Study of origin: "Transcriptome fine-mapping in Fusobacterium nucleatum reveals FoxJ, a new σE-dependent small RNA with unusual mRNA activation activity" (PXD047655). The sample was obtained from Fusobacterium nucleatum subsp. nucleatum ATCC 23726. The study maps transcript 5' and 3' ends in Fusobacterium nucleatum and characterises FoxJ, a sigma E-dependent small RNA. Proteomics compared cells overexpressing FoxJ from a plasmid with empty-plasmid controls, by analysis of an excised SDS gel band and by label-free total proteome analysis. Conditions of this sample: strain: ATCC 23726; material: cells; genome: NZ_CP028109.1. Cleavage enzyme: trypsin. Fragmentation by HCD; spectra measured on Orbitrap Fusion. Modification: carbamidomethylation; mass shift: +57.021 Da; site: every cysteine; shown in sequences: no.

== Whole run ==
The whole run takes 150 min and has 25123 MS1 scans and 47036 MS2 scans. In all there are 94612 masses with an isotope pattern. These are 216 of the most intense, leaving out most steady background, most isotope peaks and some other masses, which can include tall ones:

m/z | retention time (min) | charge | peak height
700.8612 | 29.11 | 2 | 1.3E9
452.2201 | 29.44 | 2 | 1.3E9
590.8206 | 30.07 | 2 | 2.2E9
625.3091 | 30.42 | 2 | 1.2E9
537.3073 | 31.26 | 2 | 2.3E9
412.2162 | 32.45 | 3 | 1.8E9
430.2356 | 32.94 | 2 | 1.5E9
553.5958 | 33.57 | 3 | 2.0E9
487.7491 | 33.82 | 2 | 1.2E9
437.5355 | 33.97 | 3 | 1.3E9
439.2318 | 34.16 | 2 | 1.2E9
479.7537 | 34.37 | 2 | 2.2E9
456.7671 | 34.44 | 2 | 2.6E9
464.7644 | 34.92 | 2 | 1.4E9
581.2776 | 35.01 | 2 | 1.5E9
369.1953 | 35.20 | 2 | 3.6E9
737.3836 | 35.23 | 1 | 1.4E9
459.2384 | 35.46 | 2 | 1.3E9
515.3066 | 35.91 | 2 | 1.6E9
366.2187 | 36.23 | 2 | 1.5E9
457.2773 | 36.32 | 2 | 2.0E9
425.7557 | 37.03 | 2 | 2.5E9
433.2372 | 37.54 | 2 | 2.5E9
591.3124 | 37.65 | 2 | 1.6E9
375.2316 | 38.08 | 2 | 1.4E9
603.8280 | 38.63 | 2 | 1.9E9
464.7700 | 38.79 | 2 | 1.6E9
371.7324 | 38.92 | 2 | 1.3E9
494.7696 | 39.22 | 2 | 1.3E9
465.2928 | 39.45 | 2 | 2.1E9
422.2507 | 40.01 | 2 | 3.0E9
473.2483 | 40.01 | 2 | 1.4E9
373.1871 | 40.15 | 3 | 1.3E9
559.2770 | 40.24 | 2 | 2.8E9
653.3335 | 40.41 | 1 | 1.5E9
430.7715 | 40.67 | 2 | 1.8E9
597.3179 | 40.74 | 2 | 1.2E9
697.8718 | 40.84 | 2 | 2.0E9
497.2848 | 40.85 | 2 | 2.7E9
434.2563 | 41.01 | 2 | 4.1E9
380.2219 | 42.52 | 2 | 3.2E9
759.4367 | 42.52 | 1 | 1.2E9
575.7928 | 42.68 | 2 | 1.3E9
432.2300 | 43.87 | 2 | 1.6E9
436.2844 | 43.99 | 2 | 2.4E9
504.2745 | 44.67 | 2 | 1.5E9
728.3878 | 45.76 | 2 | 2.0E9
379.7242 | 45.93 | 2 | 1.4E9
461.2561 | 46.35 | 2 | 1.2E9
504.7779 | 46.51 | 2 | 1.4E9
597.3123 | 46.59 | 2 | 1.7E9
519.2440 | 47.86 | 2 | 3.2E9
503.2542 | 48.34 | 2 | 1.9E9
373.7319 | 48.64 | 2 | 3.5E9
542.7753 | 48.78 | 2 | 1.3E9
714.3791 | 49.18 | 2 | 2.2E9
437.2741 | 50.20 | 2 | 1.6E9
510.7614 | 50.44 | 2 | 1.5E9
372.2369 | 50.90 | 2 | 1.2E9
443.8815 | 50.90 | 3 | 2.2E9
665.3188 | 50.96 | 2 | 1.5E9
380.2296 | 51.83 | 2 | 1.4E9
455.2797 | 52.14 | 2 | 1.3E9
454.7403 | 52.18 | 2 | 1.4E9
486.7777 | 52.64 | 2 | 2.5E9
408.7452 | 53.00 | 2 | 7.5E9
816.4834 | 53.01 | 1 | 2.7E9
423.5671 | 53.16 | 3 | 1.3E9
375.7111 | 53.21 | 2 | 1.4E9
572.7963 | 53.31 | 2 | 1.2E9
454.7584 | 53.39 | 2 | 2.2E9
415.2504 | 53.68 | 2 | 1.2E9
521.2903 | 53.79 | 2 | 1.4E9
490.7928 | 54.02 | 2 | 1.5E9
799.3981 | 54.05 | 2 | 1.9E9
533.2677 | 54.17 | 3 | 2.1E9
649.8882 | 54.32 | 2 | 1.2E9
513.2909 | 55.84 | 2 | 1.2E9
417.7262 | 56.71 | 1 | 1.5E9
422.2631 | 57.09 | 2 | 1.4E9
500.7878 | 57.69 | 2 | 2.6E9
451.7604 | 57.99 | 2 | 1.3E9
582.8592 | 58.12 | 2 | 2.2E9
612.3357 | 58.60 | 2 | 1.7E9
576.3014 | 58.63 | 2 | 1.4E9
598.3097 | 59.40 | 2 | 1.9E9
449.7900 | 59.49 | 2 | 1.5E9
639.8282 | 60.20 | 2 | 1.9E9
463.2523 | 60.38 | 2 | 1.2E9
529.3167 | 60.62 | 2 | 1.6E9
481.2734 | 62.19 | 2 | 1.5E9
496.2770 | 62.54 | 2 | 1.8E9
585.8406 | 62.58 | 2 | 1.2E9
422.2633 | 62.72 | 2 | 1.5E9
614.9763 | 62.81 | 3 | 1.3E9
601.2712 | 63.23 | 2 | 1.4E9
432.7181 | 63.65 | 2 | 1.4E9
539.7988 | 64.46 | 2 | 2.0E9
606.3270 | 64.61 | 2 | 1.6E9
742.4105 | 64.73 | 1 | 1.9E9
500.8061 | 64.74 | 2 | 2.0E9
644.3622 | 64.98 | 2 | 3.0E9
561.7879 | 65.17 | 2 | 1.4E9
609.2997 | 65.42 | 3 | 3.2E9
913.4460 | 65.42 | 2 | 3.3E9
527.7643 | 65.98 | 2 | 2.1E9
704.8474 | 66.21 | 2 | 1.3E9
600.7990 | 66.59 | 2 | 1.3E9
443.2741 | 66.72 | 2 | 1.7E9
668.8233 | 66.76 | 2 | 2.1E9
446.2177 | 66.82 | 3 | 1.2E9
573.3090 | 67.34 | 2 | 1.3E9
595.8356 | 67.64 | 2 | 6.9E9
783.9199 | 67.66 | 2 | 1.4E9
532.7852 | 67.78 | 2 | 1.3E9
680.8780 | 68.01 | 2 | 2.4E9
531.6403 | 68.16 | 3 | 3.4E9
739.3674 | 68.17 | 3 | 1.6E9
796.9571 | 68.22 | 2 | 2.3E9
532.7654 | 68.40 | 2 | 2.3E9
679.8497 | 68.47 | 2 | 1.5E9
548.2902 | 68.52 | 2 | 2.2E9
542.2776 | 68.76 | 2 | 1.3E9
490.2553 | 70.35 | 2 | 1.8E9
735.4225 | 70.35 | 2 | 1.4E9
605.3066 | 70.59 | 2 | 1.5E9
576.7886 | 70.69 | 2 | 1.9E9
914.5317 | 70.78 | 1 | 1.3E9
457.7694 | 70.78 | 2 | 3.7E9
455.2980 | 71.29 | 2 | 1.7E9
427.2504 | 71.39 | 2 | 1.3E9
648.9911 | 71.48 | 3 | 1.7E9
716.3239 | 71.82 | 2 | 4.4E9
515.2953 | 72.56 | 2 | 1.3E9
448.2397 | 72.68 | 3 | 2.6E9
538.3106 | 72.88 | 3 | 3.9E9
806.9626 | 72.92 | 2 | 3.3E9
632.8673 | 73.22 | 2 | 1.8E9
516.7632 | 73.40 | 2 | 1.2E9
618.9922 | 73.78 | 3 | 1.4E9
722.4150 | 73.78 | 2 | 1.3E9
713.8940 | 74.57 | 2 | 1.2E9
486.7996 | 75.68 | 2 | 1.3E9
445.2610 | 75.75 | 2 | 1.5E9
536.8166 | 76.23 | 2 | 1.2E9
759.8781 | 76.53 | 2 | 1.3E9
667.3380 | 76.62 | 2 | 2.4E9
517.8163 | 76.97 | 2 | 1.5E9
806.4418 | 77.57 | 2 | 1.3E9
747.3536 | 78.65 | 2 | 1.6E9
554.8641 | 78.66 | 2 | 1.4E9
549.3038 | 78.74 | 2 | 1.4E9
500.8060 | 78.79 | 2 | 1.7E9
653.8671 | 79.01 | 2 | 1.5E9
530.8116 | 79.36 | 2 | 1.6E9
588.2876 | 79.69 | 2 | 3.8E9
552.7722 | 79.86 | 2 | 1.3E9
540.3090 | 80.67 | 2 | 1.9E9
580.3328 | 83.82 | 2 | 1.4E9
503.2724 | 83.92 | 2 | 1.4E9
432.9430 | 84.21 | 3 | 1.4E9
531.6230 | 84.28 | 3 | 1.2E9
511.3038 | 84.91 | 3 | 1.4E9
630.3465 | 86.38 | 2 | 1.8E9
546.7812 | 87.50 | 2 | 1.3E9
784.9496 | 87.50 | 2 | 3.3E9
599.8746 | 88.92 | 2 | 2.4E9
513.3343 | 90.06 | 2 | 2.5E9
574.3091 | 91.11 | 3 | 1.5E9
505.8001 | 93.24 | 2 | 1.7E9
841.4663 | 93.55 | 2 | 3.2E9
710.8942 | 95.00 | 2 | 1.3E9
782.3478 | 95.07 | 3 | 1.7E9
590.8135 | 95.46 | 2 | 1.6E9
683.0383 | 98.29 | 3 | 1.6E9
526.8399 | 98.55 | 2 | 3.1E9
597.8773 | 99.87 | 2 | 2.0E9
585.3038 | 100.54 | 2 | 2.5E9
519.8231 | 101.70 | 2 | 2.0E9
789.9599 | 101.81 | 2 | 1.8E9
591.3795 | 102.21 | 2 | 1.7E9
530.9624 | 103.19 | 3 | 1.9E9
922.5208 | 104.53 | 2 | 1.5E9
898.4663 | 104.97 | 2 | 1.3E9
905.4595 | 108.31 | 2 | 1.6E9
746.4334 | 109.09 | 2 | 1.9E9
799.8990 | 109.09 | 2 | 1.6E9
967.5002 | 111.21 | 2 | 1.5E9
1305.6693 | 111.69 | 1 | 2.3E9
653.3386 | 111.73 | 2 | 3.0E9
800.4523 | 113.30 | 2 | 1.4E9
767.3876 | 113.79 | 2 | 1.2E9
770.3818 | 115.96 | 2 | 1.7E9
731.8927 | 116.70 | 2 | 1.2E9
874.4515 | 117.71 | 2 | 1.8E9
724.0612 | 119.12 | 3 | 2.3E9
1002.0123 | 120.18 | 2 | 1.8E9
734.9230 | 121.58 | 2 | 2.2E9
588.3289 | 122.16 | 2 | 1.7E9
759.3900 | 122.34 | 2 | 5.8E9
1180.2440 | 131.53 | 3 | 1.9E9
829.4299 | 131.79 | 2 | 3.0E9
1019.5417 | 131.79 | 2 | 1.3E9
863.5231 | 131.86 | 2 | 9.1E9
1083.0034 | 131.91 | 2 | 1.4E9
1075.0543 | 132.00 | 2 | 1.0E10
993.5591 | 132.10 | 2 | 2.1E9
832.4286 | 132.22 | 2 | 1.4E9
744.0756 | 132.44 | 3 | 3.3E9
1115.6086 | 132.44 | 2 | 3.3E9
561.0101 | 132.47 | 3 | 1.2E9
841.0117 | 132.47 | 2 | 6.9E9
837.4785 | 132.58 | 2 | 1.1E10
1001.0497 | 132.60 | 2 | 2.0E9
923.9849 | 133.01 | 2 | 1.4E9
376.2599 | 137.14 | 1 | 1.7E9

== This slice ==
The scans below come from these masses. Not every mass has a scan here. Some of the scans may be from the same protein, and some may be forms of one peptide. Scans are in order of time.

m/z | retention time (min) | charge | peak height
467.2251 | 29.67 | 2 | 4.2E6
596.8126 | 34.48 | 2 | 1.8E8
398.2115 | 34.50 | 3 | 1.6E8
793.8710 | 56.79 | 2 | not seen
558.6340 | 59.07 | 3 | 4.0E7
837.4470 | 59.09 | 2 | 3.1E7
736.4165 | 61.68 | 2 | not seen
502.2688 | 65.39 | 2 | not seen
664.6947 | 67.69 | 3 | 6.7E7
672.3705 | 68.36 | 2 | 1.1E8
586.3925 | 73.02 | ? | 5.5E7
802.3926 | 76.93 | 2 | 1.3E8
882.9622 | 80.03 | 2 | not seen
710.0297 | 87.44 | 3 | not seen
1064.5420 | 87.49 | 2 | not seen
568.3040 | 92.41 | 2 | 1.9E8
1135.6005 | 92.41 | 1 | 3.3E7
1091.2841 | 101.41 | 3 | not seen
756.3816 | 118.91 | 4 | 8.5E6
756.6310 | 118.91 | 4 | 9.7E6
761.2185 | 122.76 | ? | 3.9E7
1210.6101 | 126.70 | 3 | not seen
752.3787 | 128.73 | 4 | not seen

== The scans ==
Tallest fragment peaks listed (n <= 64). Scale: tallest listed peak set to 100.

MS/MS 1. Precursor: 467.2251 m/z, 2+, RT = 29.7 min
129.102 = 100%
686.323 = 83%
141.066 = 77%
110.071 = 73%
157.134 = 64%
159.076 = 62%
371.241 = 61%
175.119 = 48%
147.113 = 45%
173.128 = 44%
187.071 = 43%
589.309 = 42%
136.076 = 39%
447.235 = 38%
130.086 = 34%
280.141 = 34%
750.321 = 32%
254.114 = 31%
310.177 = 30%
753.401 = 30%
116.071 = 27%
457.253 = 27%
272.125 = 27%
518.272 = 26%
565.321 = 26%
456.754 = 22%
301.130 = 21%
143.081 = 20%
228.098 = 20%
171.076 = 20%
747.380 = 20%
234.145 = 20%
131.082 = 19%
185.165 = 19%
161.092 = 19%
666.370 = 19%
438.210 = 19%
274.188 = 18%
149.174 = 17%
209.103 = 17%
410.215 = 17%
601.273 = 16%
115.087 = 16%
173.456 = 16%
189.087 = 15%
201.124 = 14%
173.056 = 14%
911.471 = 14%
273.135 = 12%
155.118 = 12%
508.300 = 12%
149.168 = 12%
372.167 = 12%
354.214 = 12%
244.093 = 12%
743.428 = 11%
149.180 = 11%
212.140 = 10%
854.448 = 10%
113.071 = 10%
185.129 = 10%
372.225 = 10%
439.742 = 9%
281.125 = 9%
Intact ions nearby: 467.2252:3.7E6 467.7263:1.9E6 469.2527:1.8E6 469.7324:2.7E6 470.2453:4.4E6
Top candidate: ADGTAAHYK
Probability correct: 99%
Source protein: Thymidylate synthase (thyA, Q8RGP6)
Annotated peaks:
ion	m/z
y1	147.113
y2	310.177
y3	447.235
y4	518.272
y5	589.309
y7	747.380
b2	187.071
b3	244.093
y1-H2O	129.102
y1-NH3	130.086
a2	159.076
int AAH	280.141
int AHY	372.167
imm H	110.071
imm Y	136.076

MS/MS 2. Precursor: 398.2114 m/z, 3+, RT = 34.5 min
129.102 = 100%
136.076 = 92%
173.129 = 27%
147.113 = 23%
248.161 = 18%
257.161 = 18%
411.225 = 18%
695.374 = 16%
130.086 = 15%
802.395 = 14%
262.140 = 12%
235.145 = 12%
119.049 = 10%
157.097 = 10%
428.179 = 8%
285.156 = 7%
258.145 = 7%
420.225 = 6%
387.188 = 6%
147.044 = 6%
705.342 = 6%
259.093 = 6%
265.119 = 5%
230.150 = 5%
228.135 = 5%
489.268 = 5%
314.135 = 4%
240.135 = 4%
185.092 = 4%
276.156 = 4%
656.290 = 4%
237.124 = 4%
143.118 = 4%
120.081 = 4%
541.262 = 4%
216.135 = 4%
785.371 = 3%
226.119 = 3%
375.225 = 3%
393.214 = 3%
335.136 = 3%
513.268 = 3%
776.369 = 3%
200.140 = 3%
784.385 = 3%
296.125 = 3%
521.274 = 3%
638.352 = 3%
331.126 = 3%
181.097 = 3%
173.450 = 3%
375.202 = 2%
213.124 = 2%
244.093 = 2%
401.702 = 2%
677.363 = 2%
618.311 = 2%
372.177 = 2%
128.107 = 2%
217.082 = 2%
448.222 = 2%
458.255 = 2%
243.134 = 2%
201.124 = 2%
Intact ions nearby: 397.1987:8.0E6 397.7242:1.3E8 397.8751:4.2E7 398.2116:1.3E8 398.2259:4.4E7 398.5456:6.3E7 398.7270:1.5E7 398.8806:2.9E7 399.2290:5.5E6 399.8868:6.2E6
Top candidate: YVKPSENLDK
Probability correct: 99%
Source protein: Uncharacterized protein (HMPREF0397_2104, D5RFW9)
Annotated peaks:
ion	m/z
y1	147.113
y2	262.140
y3	375.225
y4	489.268
y5	618.311
y6	705.342
y7	802.395
y7^2+	401.702
y1-H2O	129.102
y1-NH3	130.086
y7-H2O	784.385
y7-NH3	785.371
a2	235.145
int PSE-H2O	296.125
int PSE	314.135
int SEN	331.126
int PSEN	428.179
int PSENL	541.262
int PSENLD	656.290
imm Y	136.076

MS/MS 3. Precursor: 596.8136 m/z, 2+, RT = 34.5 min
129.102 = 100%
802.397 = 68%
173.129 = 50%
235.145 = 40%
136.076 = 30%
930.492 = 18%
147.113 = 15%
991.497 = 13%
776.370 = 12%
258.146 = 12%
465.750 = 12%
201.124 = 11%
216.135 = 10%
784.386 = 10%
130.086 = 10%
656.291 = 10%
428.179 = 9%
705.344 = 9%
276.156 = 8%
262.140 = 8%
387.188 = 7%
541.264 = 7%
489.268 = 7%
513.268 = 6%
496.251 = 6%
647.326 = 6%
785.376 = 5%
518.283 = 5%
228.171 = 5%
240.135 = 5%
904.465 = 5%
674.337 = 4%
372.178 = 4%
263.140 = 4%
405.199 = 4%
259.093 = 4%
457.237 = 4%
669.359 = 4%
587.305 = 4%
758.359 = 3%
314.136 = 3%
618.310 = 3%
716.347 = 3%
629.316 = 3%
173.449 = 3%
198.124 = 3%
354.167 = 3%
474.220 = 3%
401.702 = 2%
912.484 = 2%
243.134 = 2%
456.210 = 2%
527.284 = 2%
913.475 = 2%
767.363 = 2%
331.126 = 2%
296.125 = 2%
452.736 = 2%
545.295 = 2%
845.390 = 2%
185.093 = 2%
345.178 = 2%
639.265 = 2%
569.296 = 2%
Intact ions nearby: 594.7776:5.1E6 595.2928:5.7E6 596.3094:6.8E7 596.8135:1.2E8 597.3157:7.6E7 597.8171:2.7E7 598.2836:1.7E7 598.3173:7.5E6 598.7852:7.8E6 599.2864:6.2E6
The same neutral mass as scan 2, in a different charge state and at about the same time. Shared peaks include scan 2's y1, y2, y4, y5, y6, y7 and y7^2+.
Top candidate: YVKPSENLDK
Probability correct: 99%
Source protein: Uncharacterized protein (HMPREF0397_2104, D5RFW9)
Annotated peaks:
ion	m/z
y1	147.113
y2	262.140
y4	489.268
y5	618.310
y6	705.344
y7	802.397
y7^2+	401.702
y8	930.492
y8^2+	465.750
b2	263.140
y1-H2O	129.102
y1-NH3	130.086
y7-H2O	784.386
y7-NH3	785.376
y8-H2O	912.484
b8-H2O	913.475
a2	235.145
int PS	185.093
int VK	228.171
int PSE-H2O	296.125
int PSE	314.136
int SEN	331.126
int PSEN	428.179
int PSENL	541.264
int PSENLD	656.291
imm Y	136.076
Likely interfering peptide: SLSKEEIEEK, charge 2, m/z 596.31; its peaks: b2 201.124, y2 276.156, y3 405.199, y4 518.283, b5 545.295, y5 647.326, b6 674.337, y6 776.370, y7 904.465, y8 991.497

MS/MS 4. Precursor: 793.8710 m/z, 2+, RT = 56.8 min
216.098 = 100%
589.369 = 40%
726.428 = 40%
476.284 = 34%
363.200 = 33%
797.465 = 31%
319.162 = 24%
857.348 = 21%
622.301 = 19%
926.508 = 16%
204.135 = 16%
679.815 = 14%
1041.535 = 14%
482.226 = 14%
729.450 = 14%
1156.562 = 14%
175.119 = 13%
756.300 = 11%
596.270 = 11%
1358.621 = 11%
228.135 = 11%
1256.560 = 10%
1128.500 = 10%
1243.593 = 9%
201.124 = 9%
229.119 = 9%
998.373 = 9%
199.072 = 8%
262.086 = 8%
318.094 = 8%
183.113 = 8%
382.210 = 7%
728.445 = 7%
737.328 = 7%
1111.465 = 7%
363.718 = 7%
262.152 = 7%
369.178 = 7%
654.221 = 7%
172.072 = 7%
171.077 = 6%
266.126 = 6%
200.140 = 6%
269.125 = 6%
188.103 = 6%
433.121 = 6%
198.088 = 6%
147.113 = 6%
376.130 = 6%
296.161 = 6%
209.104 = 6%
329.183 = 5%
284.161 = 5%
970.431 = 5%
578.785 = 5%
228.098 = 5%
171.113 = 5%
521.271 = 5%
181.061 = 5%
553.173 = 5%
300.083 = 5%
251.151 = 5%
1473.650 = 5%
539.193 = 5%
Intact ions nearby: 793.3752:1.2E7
Top candidate: LDN(+0.98)SDDEAHLITSR
Probability correct: 99%
Source protein: Thymidylate synthase (thyA, Q8RGP6)
Annotated peaks:
ion	m/z
y1	175.119
y2	262.152
y3	363.200
y4	476.284
y5	589.369
y6	726.428
y7	797.465
y8	926.508
y9	1041.535
y9^2+	521.271
y10	1156.562
y10^2+	578.785
y11	1243.593
y11^2+	622.301
y12	1358.621
y12^2+	679.815
y13	1473.650
y13^2+	737.328
b2	229.119
b9	998.373
b10	1111.465
a2	201.124
int AH	209.104
int HL	251.151
int DN(+0.98)S-H2O	300.083
int DN(+0.98)S	318.094
int DN(+0.98)SD	433.121

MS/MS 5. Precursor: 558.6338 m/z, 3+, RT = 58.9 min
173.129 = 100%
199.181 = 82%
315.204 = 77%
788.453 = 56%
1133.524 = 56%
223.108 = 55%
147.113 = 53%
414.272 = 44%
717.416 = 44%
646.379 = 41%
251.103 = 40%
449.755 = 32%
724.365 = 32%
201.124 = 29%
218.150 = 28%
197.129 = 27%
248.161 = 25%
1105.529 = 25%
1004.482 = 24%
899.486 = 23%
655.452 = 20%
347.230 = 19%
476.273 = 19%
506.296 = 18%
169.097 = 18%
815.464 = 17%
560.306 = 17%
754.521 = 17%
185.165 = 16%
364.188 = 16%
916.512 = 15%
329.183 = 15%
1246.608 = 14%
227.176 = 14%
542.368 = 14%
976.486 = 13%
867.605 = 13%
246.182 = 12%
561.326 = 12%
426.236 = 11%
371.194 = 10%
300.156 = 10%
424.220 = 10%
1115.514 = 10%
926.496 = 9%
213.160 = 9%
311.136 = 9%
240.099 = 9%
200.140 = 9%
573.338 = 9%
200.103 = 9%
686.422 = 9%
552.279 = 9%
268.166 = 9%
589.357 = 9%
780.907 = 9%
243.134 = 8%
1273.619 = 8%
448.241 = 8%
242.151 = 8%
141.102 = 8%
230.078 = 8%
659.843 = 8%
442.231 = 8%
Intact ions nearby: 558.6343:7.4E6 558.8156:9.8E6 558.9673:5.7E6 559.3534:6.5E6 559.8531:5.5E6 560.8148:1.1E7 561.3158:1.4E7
Top candidate: LIEQVNRETFEPAK
Probability correct: 90%
Source protein: Thymidylate synthase (thyA, Q8RGP6)
Annotated peaks:
ion	m/z
y1	147.113
y2	218.150
y3	315.204
y11^2+	659.843
y12^2+	724.365
y13^2+	780.907
b2	227.176
y2-H2O	200.140
y2-NH3	201.124
y4-H2O	426.236
a2	199.181
int IEQ	371.194

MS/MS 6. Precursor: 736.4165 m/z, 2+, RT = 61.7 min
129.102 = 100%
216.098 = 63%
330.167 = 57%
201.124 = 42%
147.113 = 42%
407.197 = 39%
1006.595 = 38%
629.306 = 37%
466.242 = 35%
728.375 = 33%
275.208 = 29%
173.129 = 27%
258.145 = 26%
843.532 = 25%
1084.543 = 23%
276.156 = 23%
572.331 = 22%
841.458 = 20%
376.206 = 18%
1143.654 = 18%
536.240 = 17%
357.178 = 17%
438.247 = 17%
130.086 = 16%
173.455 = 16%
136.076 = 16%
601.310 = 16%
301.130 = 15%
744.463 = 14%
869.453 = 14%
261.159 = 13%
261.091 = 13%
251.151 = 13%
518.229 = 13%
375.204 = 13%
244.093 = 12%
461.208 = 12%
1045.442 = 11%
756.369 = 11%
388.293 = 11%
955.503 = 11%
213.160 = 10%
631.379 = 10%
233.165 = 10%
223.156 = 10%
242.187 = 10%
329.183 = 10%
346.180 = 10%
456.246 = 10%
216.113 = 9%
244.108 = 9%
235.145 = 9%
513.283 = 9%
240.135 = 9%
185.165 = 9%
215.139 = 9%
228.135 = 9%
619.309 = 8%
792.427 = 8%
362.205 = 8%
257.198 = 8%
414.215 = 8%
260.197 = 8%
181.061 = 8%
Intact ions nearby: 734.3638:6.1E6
Top candidate: SQLHYVINELKK
Probability correct: 99%
Source protein: Thymidylate synthase (thyA, Q8RGP6)
Annotated peaks:
ion	m/z
y1	147.113
y2	275.208
y3	388.293
y5	631.379
y6	744.463
y7	843.532
y8	1006.595
y9	1143.654
y9^2+	572.331
b2	216.098
b3	329.183
b4	466.242
b5	629.306
b6	728.375
b7	841.458
b8	955.503
b9	1084.543
y1-H2O	129.102
y1-NH3	130.086
y2-H2O	257.198
a4	438.247
a5	601.310
int INE	357.178
int LHY	414.215
int VINE	456.246
int LHYV	513.283
imm Y	136.076

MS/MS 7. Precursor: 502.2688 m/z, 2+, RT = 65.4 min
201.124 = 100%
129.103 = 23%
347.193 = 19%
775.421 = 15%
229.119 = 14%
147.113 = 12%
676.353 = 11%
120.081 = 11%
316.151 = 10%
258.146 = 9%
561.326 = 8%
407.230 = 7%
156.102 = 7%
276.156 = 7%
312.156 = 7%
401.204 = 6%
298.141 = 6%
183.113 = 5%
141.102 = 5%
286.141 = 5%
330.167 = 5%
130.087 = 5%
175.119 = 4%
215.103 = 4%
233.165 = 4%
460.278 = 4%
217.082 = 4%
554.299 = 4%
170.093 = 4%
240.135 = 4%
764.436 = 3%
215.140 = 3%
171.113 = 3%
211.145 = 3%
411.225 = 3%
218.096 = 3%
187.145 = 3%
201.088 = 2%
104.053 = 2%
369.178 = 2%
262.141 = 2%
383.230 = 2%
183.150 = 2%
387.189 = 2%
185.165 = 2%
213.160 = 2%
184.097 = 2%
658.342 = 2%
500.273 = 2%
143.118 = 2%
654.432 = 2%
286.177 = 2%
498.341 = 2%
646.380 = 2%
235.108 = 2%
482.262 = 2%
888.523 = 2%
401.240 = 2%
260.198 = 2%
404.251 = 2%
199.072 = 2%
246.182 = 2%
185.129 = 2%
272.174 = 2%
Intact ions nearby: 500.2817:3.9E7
Top candidate: DIVDTIAEK
Probability correct: 99%
Source protein: Thymidylate synthase (thyA, Q8RGP6)
Annotated peaks:
ion	m/z
y1	147.113
y2	276.156
y3	347.193
y4	460.278
y5	561.326
y6	676.353
y7	775.421
b2	229.119
y1-H2O	129.103
y1-NH3	130.087
y2-H2O	258.146
y3-NH3	330.167
y6-H2O	658.342
a2	201.124
int IA	185.129
int IV-CO	185.165
int TI-CO	187.145
int DT-H2O	199.072
int AE	201.088
int IV	213.160
int VD	215.103
int TI	215.140
int DT	217.082
int TIA	286.177
int VDT-H2O	298.141
int VDT	316.151
int DTIA	401.204

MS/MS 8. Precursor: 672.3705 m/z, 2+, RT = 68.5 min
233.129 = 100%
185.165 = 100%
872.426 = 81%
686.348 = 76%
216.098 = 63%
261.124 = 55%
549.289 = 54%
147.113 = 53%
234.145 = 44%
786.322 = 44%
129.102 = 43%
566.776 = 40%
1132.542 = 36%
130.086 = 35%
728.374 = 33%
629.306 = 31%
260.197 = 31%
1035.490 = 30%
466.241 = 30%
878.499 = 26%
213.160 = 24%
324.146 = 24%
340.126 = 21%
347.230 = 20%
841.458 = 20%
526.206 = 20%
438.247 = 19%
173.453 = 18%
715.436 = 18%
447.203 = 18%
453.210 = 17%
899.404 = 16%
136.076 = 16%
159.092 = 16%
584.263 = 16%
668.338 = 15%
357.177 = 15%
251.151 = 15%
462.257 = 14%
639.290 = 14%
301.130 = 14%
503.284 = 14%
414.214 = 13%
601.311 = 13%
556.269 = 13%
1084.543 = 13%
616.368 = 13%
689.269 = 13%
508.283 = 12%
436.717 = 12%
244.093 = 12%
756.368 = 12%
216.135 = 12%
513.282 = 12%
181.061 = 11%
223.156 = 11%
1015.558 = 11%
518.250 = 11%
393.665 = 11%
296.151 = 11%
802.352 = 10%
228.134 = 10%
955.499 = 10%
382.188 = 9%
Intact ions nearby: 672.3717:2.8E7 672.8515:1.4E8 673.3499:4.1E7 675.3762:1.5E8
Against scan 6, this peptide measures about 128.09 Da lighter. Shared peaks include scan 6's b2, b4, b5, b6, b7, b8, b9 and y1. Moved by the same mass: scan 6's y3 to 260.197 (y2 here), y5 to 503.284 (y4 here), y6 to 616.368 (y5 here), y7 to 715.436 (y6 here), y8 to 878.499 (y7 here).
Top candidate: SQLHYVINELK
Probability correct: 99%
Source protein: Thymidylate synthase (thyA, Q8RGP6)
Annotated peaks:
ion	m/z
y1	147.113
y2	260.197
y4	503.284
y5	616.368
y6	715.436
y7	878.499
y8	1015.558
y8^2+	508.283
b2	216.098
b4	466.241
b5	629.306
b6	728.374
b7	841.458
b8	955.499
b9	1084.543
y1-H2O	129.102
y1-NH3	130.086
a4	438.247
a5	601.311
int INE	357.177
int LHY	414.214
int LHYV	513.282
imm Y	136.076
Likely interfering peptide: VLPYWHSDISK, charge 2, m/z 672.85; its peaks: b2 213.160, y2 234.145, y3 347.230, y4 462.257, y5 549.289, y6 686.348, y7 872.426, y8 1035.490, y9 1132.542

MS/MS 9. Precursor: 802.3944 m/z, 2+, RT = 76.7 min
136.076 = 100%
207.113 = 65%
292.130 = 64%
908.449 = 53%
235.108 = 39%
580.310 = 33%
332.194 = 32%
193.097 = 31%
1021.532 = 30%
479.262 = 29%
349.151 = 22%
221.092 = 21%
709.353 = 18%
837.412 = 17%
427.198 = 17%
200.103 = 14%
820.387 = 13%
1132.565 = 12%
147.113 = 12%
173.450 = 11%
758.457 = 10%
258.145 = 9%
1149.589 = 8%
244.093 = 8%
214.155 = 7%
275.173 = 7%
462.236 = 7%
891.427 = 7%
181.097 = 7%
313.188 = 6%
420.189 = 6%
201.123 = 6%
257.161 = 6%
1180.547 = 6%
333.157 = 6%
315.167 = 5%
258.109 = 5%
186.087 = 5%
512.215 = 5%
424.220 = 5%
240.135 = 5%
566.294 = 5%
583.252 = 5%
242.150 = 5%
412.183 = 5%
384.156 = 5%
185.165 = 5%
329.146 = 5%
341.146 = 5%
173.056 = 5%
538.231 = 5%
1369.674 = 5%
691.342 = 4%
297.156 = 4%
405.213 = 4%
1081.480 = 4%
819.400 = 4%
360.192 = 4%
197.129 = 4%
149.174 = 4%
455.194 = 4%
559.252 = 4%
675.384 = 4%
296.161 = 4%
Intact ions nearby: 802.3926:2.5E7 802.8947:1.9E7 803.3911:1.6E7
Top candidate: AYGYQIAQETFGQK
Probability correct: 99%
Source protein: Thymidylate synthase (thyA, Q8RGP6)
Annotated peaks:
ion	m/z
y1	147.113
y2	275.173
y3	332.194
y4	479.262
y5	580.310
y6	709.353
y7	837.412
y8	908.449
y9	1021.532
y10	1149.589
y12	1369.674
b2	235.108
b3	292.130
b4	455.194
b5	583.252
y2-H2O	257.161
y2-NH3	258.145
y3-NH3	315.167
y4-NH3	462.236
y6-H2O	691.342
y7-H2O	819.400
y7-NH3	820.387
y8-NH3	891.427
y10-NH3	1132.565
y10-H2O^2+	566.294
a2	207.113
a4	427.198
int GQ	186.087
int YG-CO	193.097
int AQ	200.103
int QI-CO	214.155
int YG	221.092
int QI	242.150
int QE	258.109
int QIA	313.188
int AQE	329.146
int FGQ	333.157
int GYQ	349.151
int YGY	384.156
int YQI	405.213
int YGYQ	512.215
imm Y	136.076

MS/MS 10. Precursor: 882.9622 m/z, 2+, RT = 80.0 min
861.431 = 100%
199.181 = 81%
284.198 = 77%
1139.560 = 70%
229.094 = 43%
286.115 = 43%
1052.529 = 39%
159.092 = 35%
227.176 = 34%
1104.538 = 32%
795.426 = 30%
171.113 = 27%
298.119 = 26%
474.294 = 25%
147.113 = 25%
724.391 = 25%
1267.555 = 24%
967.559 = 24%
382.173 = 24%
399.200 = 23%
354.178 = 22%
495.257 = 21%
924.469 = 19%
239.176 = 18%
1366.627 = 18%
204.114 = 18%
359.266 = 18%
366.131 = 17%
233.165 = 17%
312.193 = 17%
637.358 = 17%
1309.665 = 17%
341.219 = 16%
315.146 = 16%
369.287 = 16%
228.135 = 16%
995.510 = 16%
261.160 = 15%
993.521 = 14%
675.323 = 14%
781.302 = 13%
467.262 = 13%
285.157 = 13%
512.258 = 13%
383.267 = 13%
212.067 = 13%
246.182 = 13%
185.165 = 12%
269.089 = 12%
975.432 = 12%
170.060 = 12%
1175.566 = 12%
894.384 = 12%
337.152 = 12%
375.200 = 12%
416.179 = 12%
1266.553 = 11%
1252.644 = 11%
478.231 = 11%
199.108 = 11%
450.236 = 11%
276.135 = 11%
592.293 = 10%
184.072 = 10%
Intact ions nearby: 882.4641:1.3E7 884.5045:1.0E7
Top candidate: unassigned
Several fragments fit a peptide of similar m/z: IINNGLSGAEASYDLVK, charge 2, m/z 882.46; its peaks: y1 147.113, b2 227.176, y2 246.182, b3 341.219, y3 359.266, y4 474.294, y5 637.358, y6 724.391, y7 795.426, y8 924.469, y9 995.510, y10 1052.529, y11 1139.560, y12 1252.644, y13 1309.665

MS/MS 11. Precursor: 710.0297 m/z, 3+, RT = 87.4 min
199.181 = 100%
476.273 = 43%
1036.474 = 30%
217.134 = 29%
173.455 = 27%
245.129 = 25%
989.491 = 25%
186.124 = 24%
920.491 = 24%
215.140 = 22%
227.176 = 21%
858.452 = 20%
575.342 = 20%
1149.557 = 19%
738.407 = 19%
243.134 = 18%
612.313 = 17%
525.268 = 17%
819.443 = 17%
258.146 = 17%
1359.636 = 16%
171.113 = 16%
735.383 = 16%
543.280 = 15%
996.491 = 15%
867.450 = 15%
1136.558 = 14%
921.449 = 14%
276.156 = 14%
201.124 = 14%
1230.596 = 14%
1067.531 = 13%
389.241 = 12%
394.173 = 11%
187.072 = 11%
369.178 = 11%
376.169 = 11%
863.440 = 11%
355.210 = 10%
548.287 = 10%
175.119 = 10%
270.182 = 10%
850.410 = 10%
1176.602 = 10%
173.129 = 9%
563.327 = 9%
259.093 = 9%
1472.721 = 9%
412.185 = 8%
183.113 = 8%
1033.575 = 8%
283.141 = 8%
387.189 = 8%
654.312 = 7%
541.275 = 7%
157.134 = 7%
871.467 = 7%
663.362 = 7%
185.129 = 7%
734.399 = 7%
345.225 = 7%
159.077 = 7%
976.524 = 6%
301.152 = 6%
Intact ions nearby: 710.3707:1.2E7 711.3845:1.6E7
Top candidate: LIEDGKIEYAEEYVSLEK
Probability correct: 99%
Source protein: Uncharacterized protein (HMPREF0397_2104, D5RFW9)
Annotated peaks:
ion	m/z
y2	276.156
y3	389.241
y4	476.273
y5	575.342
y6	738.407
y7	867.450
y8	996.491
y9	1067.531
y10	1230.596
y11	1359.636
y12	1472.721
b2	227.176
y2-H2O	258.146
y9-H2O^2+	525.268
a2	199.181
int DGK	301.152

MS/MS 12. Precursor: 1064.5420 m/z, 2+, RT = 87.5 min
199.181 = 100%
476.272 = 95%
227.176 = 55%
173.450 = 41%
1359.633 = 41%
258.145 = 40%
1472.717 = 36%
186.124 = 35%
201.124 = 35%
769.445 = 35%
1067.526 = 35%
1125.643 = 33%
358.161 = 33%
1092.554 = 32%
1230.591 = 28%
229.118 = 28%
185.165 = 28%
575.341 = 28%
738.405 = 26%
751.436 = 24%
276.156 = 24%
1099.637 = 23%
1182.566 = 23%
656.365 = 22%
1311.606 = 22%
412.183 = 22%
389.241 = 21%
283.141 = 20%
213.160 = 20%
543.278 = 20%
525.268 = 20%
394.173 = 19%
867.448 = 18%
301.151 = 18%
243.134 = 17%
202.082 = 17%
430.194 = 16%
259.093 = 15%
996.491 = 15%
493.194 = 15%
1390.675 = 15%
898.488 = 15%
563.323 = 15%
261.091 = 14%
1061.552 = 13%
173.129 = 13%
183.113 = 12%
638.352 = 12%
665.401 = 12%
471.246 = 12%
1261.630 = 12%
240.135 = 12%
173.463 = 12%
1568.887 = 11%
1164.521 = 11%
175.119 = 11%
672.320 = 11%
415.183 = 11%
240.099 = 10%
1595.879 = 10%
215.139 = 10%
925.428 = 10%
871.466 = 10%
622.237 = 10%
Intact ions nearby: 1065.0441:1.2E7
Same neutral mass as scan 11, in a different charge state and at about the same time. Shared peaks include that scan's y5, y6, y7, y8, y9, y10, y11 and y12.
Top candidate: LIEDGKIEYAEEYVSLEK
Probability correct: 99%
Source protein: Uncharacterized protein (HMPREF0397_2104, D5RFW9)
Annotated peaks:
ion	m/z
y2	276.156
y3	389.241
y4	476.272
y5	575.341
y6	738.405
y7	867.448
y8	996.491
y9	1067.526
y10	1230.591
y11	1359.633
y12	1472.717
b2	227.176
b4	471.246
b6	656.365
b7	769.445
b8	898.488
b9	1061.552
b11	1261.630
b12	1390.675
y2-H2O	258.145
y9-H2O^2+	525.268
b6-H2O	638.352
b7-H2O	751.436
a2	199.181
int SL-CO	173.129
int SL-H2O	183.113
int GK	186.124
int SL	201.124
int IE-CO	215.139
int IE	243.134
int EE	259.093
int DGK	301.151
int IED	358.161
int IEDG	415.183
int EDGK	430.194
int EYAE	493.194

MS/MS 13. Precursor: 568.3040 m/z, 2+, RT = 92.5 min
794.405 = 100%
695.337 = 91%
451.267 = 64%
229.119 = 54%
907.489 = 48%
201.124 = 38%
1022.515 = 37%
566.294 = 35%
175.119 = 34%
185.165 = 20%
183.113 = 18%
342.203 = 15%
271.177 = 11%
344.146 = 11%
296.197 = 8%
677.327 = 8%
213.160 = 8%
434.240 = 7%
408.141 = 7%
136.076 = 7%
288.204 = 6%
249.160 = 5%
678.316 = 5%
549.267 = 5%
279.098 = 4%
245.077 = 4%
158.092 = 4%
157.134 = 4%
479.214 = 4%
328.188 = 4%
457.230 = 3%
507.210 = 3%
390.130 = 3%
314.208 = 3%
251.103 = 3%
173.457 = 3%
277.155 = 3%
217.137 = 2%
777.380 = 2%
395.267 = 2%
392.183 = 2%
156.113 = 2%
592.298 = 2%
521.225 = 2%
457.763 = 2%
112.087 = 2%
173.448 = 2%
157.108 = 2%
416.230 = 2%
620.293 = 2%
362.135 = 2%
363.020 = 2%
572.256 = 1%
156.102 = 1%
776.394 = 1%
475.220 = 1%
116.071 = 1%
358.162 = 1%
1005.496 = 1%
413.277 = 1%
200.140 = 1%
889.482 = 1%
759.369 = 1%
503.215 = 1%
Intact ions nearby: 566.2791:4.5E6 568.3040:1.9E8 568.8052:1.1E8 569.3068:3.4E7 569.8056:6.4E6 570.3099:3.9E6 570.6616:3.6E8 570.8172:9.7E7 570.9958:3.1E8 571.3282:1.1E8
Top candidate: LDIVEDYLR
Probability correct: 99%
Source protein: Uncharacterized protein (HMPREF0397_2104, D5RFW9)
Annotated peaks:
ion	m/z
y1	175.119
y2	288.204
y3	451.267
y4	566.294
y5	695.337
y6	794.405
y7	907.489
y8	1022.515
b2	229.119
b3	342.203
y1-H2O	157.108
y1-NH3	158.092
y2-NH3	271.177
y3-NH3	434.240
y4-NH3	549.267
y5-H2O	677.327
y5-NH3	678.316
y6-H2O	776.394
y6-NH3	777.380
y7-H2O	889.482
y8-NH3	1005.496
a2	201.124
a3	314.208
int IV-CO	185.165
int IV	213.160
int ED	245.077
int YL-CO	249.160
int DY-CO	251.103
int YL	277.155
int DY	279.098
int DIV	328.188
int VED	344.146
int EDY-H2O	390.130
int DYL	392.183
int EDY	408.141
int DIVE	457.230
int VEDY	507.210
int EDYL	521.225
imm R-NH3	112.087
imm Y	136.076

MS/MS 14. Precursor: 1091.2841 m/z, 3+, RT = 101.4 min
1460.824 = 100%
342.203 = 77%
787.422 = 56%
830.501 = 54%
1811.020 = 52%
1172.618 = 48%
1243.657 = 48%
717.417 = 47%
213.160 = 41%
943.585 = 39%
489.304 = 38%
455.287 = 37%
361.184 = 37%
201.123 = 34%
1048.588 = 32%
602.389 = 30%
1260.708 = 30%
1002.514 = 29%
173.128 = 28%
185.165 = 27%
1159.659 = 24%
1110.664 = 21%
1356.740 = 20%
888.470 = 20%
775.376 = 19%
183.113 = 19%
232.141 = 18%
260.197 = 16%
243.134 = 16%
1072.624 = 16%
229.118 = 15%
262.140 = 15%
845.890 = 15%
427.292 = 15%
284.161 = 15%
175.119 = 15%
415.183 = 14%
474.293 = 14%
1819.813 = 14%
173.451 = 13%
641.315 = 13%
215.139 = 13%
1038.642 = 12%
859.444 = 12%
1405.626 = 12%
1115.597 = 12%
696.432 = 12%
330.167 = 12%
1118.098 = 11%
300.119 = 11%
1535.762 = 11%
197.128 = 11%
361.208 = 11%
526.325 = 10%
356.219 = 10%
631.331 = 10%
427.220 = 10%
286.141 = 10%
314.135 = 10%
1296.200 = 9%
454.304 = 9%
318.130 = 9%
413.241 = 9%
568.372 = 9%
Top candidate: unassigned

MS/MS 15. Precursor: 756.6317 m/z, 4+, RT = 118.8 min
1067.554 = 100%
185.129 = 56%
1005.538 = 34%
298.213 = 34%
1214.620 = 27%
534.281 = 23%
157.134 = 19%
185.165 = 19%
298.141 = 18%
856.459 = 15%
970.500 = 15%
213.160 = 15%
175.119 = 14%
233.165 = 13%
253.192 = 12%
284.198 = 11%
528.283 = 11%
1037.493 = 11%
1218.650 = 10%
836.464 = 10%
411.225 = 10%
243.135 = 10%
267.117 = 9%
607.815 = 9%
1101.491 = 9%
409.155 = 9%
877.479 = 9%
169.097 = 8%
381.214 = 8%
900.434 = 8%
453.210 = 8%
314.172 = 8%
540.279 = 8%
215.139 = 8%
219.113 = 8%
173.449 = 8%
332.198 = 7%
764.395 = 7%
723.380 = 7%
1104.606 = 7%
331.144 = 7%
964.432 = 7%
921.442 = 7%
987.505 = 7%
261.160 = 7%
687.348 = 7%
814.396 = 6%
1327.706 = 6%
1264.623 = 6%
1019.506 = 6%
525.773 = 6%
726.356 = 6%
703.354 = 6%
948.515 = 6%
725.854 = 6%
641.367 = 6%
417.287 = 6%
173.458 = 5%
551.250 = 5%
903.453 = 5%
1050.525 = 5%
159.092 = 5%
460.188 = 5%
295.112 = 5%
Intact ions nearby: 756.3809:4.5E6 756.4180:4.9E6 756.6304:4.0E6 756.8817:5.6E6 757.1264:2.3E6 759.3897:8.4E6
Top candidate: LVALECGLEPAEIIWNIHNM(+15.99)HIYDR with an M+1 precursor
Probability correct: 90%
Source protein: Thymidylate synthase (thyA, Q8RGP6)
Annotated peaks:
ion	m/z
y1	175.119
y3	453.210
y5	703.354
y7	964.432
y8	1101.491
y8^2+	551.250
y12^2+	814.396
y16^2+	1019.506
b2	213.160
b3	284.198
b8	856.459
y7-CH4SO	900.434
y8-CH4SO	1037.493
y16-CH4SO^2+	987.505
b12-H2O	1264.623
a2	185.165
imm W	159.092

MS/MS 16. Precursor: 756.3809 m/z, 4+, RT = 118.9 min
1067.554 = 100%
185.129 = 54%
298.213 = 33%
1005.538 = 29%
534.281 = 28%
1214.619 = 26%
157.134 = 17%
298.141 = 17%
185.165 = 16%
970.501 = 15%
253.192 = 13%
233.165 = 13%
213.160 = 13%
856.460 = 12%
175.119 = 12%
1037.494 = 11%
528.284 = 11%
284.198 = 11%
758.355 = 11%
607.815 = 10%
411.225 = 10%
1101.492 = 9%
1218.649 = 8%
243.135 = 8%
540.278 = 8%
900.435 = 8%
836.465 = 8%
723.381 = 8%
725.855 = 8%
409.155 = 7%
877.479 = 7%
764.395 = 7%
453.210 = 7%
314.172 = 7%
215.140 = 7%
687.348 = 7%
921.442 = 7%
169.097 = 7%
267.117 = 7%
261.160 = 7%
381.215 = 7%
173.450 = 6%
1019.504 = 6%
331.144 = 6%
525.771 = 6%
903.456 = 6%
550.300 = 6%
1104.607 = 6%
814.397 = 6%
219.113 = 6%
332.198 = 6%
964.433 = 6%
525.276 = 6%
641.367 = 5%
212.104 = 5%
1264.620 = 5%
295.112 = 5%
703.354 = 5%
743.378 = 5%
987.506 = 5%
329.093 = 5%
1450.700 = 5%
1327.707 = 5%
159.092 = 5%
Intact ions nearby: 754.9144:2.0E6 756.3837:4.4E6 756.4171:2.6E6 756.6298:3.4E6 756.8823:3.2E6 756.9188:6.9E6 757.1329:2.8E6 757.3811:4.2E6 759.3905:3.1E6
Top candidate: LVALECGLEPAEIIWNIHNM(+15.99)HIYDR
Probability correct: 90%
Source protein: Thymidylate synthase (thyA, Q8RGP6)
Annotated peaks:
ion	m/z
y1	175.119
y3	453.210
y5	703.354
y7	964.433
y8	1101.492
y12^2+	814.397
y16^2+	1019.504
b2	213.160
b3	284.198
b7	743.378
b8	856.460
y7-CH4SO	900.435
y8-CH4SO	1037.494
y11-CH4SO	1450.700
y16-CH4SO^2+	987.506
b12-H2O	1264.620
a2	185.165
imm W	159.092
Likely interfering peptide: IAIFPNTNLFSFK, charge 2, m/z 756.42; its peaks: b2 185.129, b3 298.213, y3 381.215, y4 528.284, y5 641.367, y8 970.501, y9 1067.554, y10 1214.619, b11 1218.649, y11 1327.707

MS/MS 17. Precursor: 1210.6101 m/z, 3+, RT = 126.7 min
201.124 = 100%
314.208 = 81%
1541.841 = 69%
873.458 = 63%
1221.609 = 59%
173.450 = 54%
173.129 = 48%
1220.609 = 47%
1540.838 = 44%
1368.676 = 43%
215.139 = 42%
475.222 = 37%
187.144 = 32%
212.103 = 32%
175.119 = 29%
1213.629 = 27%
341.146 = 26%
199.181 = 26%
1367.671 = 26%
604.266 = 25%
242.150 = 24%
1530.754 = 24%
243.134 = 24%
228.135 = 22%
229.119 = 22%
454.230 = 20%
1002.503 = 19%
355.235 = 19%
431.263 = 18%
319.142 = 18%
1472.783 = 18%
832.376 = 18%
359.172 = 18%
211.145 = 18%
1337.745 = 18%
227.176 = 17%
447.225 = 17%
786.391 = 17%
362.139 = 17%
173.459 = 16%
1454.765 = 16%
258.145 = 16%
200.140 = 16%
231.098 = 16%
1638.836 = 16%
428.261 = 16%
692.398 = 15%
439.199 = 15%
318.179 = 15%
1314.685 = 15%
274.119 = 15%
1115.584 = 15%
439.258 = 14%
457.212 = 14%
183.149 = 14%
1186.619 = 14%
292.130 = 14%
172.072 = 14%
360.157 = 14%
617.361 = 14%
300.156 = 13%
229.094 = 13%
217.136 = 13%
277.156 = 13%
Top candidate: IMTEIWIPNELSEM(+15.99)ALTPCVHLTQWSVIGNK with an M+3 precursor
Probability correct: 55%
Source protein: Thymidylate synthase (thyA, Q8RGP6), if the peptide is right
Annotated peaks:
ion	m/z
y3	318.179
y4	431.263
y6	617.361
y14	1638.836
b4	475.222
b4-H2O	457.212
a2	217.136
a4	447.225

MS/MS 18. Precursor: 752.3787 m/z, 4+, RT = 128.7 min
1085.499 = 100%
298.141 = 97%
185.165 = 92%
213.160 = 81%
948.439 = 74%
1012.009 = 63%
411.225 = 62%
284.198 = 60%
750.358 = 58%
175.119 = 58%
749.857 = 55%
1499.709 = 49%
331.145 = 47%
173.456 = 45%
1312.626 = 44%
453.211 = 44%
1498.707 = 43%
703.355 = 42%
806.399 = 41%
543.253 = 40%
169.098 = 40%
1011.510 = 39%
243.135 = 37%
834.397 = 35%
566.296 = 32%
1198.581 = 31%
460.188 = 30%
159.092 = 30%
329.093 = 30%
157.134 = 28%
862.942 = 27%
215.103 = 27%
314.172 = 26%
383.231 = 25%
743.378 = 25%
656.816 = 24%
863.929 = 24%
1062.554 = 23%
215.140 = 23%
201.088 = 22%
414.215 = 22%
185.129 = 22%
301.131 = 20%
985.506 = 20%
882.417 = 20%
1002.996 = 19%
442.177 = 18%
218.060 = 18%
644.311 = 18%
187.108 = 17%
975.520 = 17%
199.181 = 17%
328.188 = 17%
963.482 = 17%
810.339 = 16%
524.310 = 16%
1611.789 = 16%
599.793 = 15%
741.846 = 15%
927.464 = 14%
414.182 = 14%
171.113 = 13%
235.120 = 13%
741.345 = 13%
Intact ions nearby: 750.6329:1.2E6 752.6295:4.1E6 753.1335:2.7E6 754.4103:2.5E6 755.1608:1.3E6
Compared with scan 16, the neutral mass is about 16.01 Da lighter. Shared peaks include scan 16's b2, b3, b7, y1, y3 and y5. Moved by the same mass, divided by the ion's charge: that scan's y7 to 948.439, y8 to 1085.499, y12^2+ to 806.399, y16^2+ to 1011.510.
Top candidate: LVALECGLEPAEIIWNIHNMHIYDR
Probability correct: 99%
Source protein: Thymidylate synthase (thyA, Q8RGP6)
Annotated peaks:
ion	m/z
y1	175.119
y3	453.211
y4	566.296
y5	703.355
y5^3+	235.120
y6	834.397
y7	948.439
y8	1085.499
y8^2+	543.253
y9	1198.581
y9^2+	599.793
y10	1312.626
y10^2+	656.816
y11	1498.707
y11^2+	749.857
y12	1611.789
y12^2+	806.399
y13^2+	862.942
y14^2+	927.464
y16^2+	1011.510
b2	213.160
b3	284.198
b7	743.378
b9	985.506
y11-NH3^2+	741.345
y16-NH3^2+	1002.996
a2	185.165
int AL-CO	157.134
int PA	169.098
int VA	171.113
int AL	185.129
int AE	201.088
int LE-CO	215.140
int CG	218.060
int LE	243.135
int EPA	298.141
int WN	301.131
int ALE	314.172
int CGL	331.145
int LEPA	411.225
int IWN	414.215
int LECG	460.188
int PAEII	524.310
imm W	159.092
y11-NH3^2+ M+1	741.846
y11^2+ M+1	750.358
y16^2+ M+1	1012.009
y11 M+1	1499.709

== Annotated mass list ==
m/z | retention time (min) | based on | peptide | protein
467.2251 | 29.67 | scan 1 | ADGTAAHYK | thyA
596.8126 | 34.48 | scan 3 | YVKPSENLDK | Uncharacterized protein (D5RFW9)
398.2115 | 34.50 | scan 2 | YVKPSENLDK | Uncharacterized protein (D5RFW9)
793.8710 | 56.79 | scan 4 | LDN(+0.98)SDDEAHLITSR | thyA
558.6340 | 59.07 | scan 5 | LIEQVNRETFEPAK | thyA
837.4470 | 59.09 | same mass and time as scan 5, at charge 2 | LIEQVNRETFEPAK | thyA
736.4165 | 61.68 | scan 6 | SQLHYVINELKK | thyA
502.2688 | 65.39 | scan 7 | DIVDTIAEK | thyA
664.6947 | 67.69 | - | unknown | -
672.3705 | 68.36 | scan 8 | SQLHYVINELK | thyA
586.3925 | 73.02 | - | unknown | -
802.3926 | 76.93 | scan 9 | AYGYQIAQETFGQK | thyA
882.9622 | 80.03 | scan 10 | unknown | -
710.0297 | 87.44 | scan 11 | LIEDGKIEYAEEYVSLEK | Uncharacterized protein (D5RFW9)
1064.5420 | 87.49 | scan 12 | LIEDGKIEYAEEYVSLEK | Uncharacterized protein (D5RFW9)
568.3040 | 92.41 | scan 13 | LDIVEDYLR | Uncharacterized protein (D5RFW9)
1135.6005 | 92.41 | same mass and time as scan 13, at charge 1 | LDIVEDYLR | Uncharacterized protein (D5RFW9)
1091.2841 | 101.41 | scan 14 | unknown | -
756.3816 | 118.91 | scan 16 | LVALECGLEPAEIIWNIHNM(+15.99)HIYDR | thyA
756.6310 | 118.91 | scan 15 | LVALECGLEPAEIIWNIHNM(+15.99)HIYDR with an M+1 precursor | thyA
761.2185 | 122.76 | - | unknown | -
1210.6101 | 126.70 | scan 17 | IMTEIWIPNELSEM(+15.99)ALTPCVHLTQWSVIGNK with an M+3 precursor (uncertain) | thyA, if the peptide is right
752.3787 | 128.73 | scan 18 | LVALECGLEPAEIIWNIHNMHIYDR | thyA

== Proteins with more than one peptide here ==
- Scans 1, 4, 5, 6, 7, 8, 9, 15, 16 and 18: 8 peptides of Thymidylate synthase (thyA, Q8RGP6). These scans cover residues 11-19, 32-40, 49-62, 108-133, 199-223 and 228-241 of its 275 residues. Scan 17 may belong here too.
- Scans 2, 3, 11, 12 and 13: 3 peptides of Uncharacterized protein (HMPREF0397_2104, D5RFW9). These scans cover residues 31-39 and 43-70 of its 83 residues.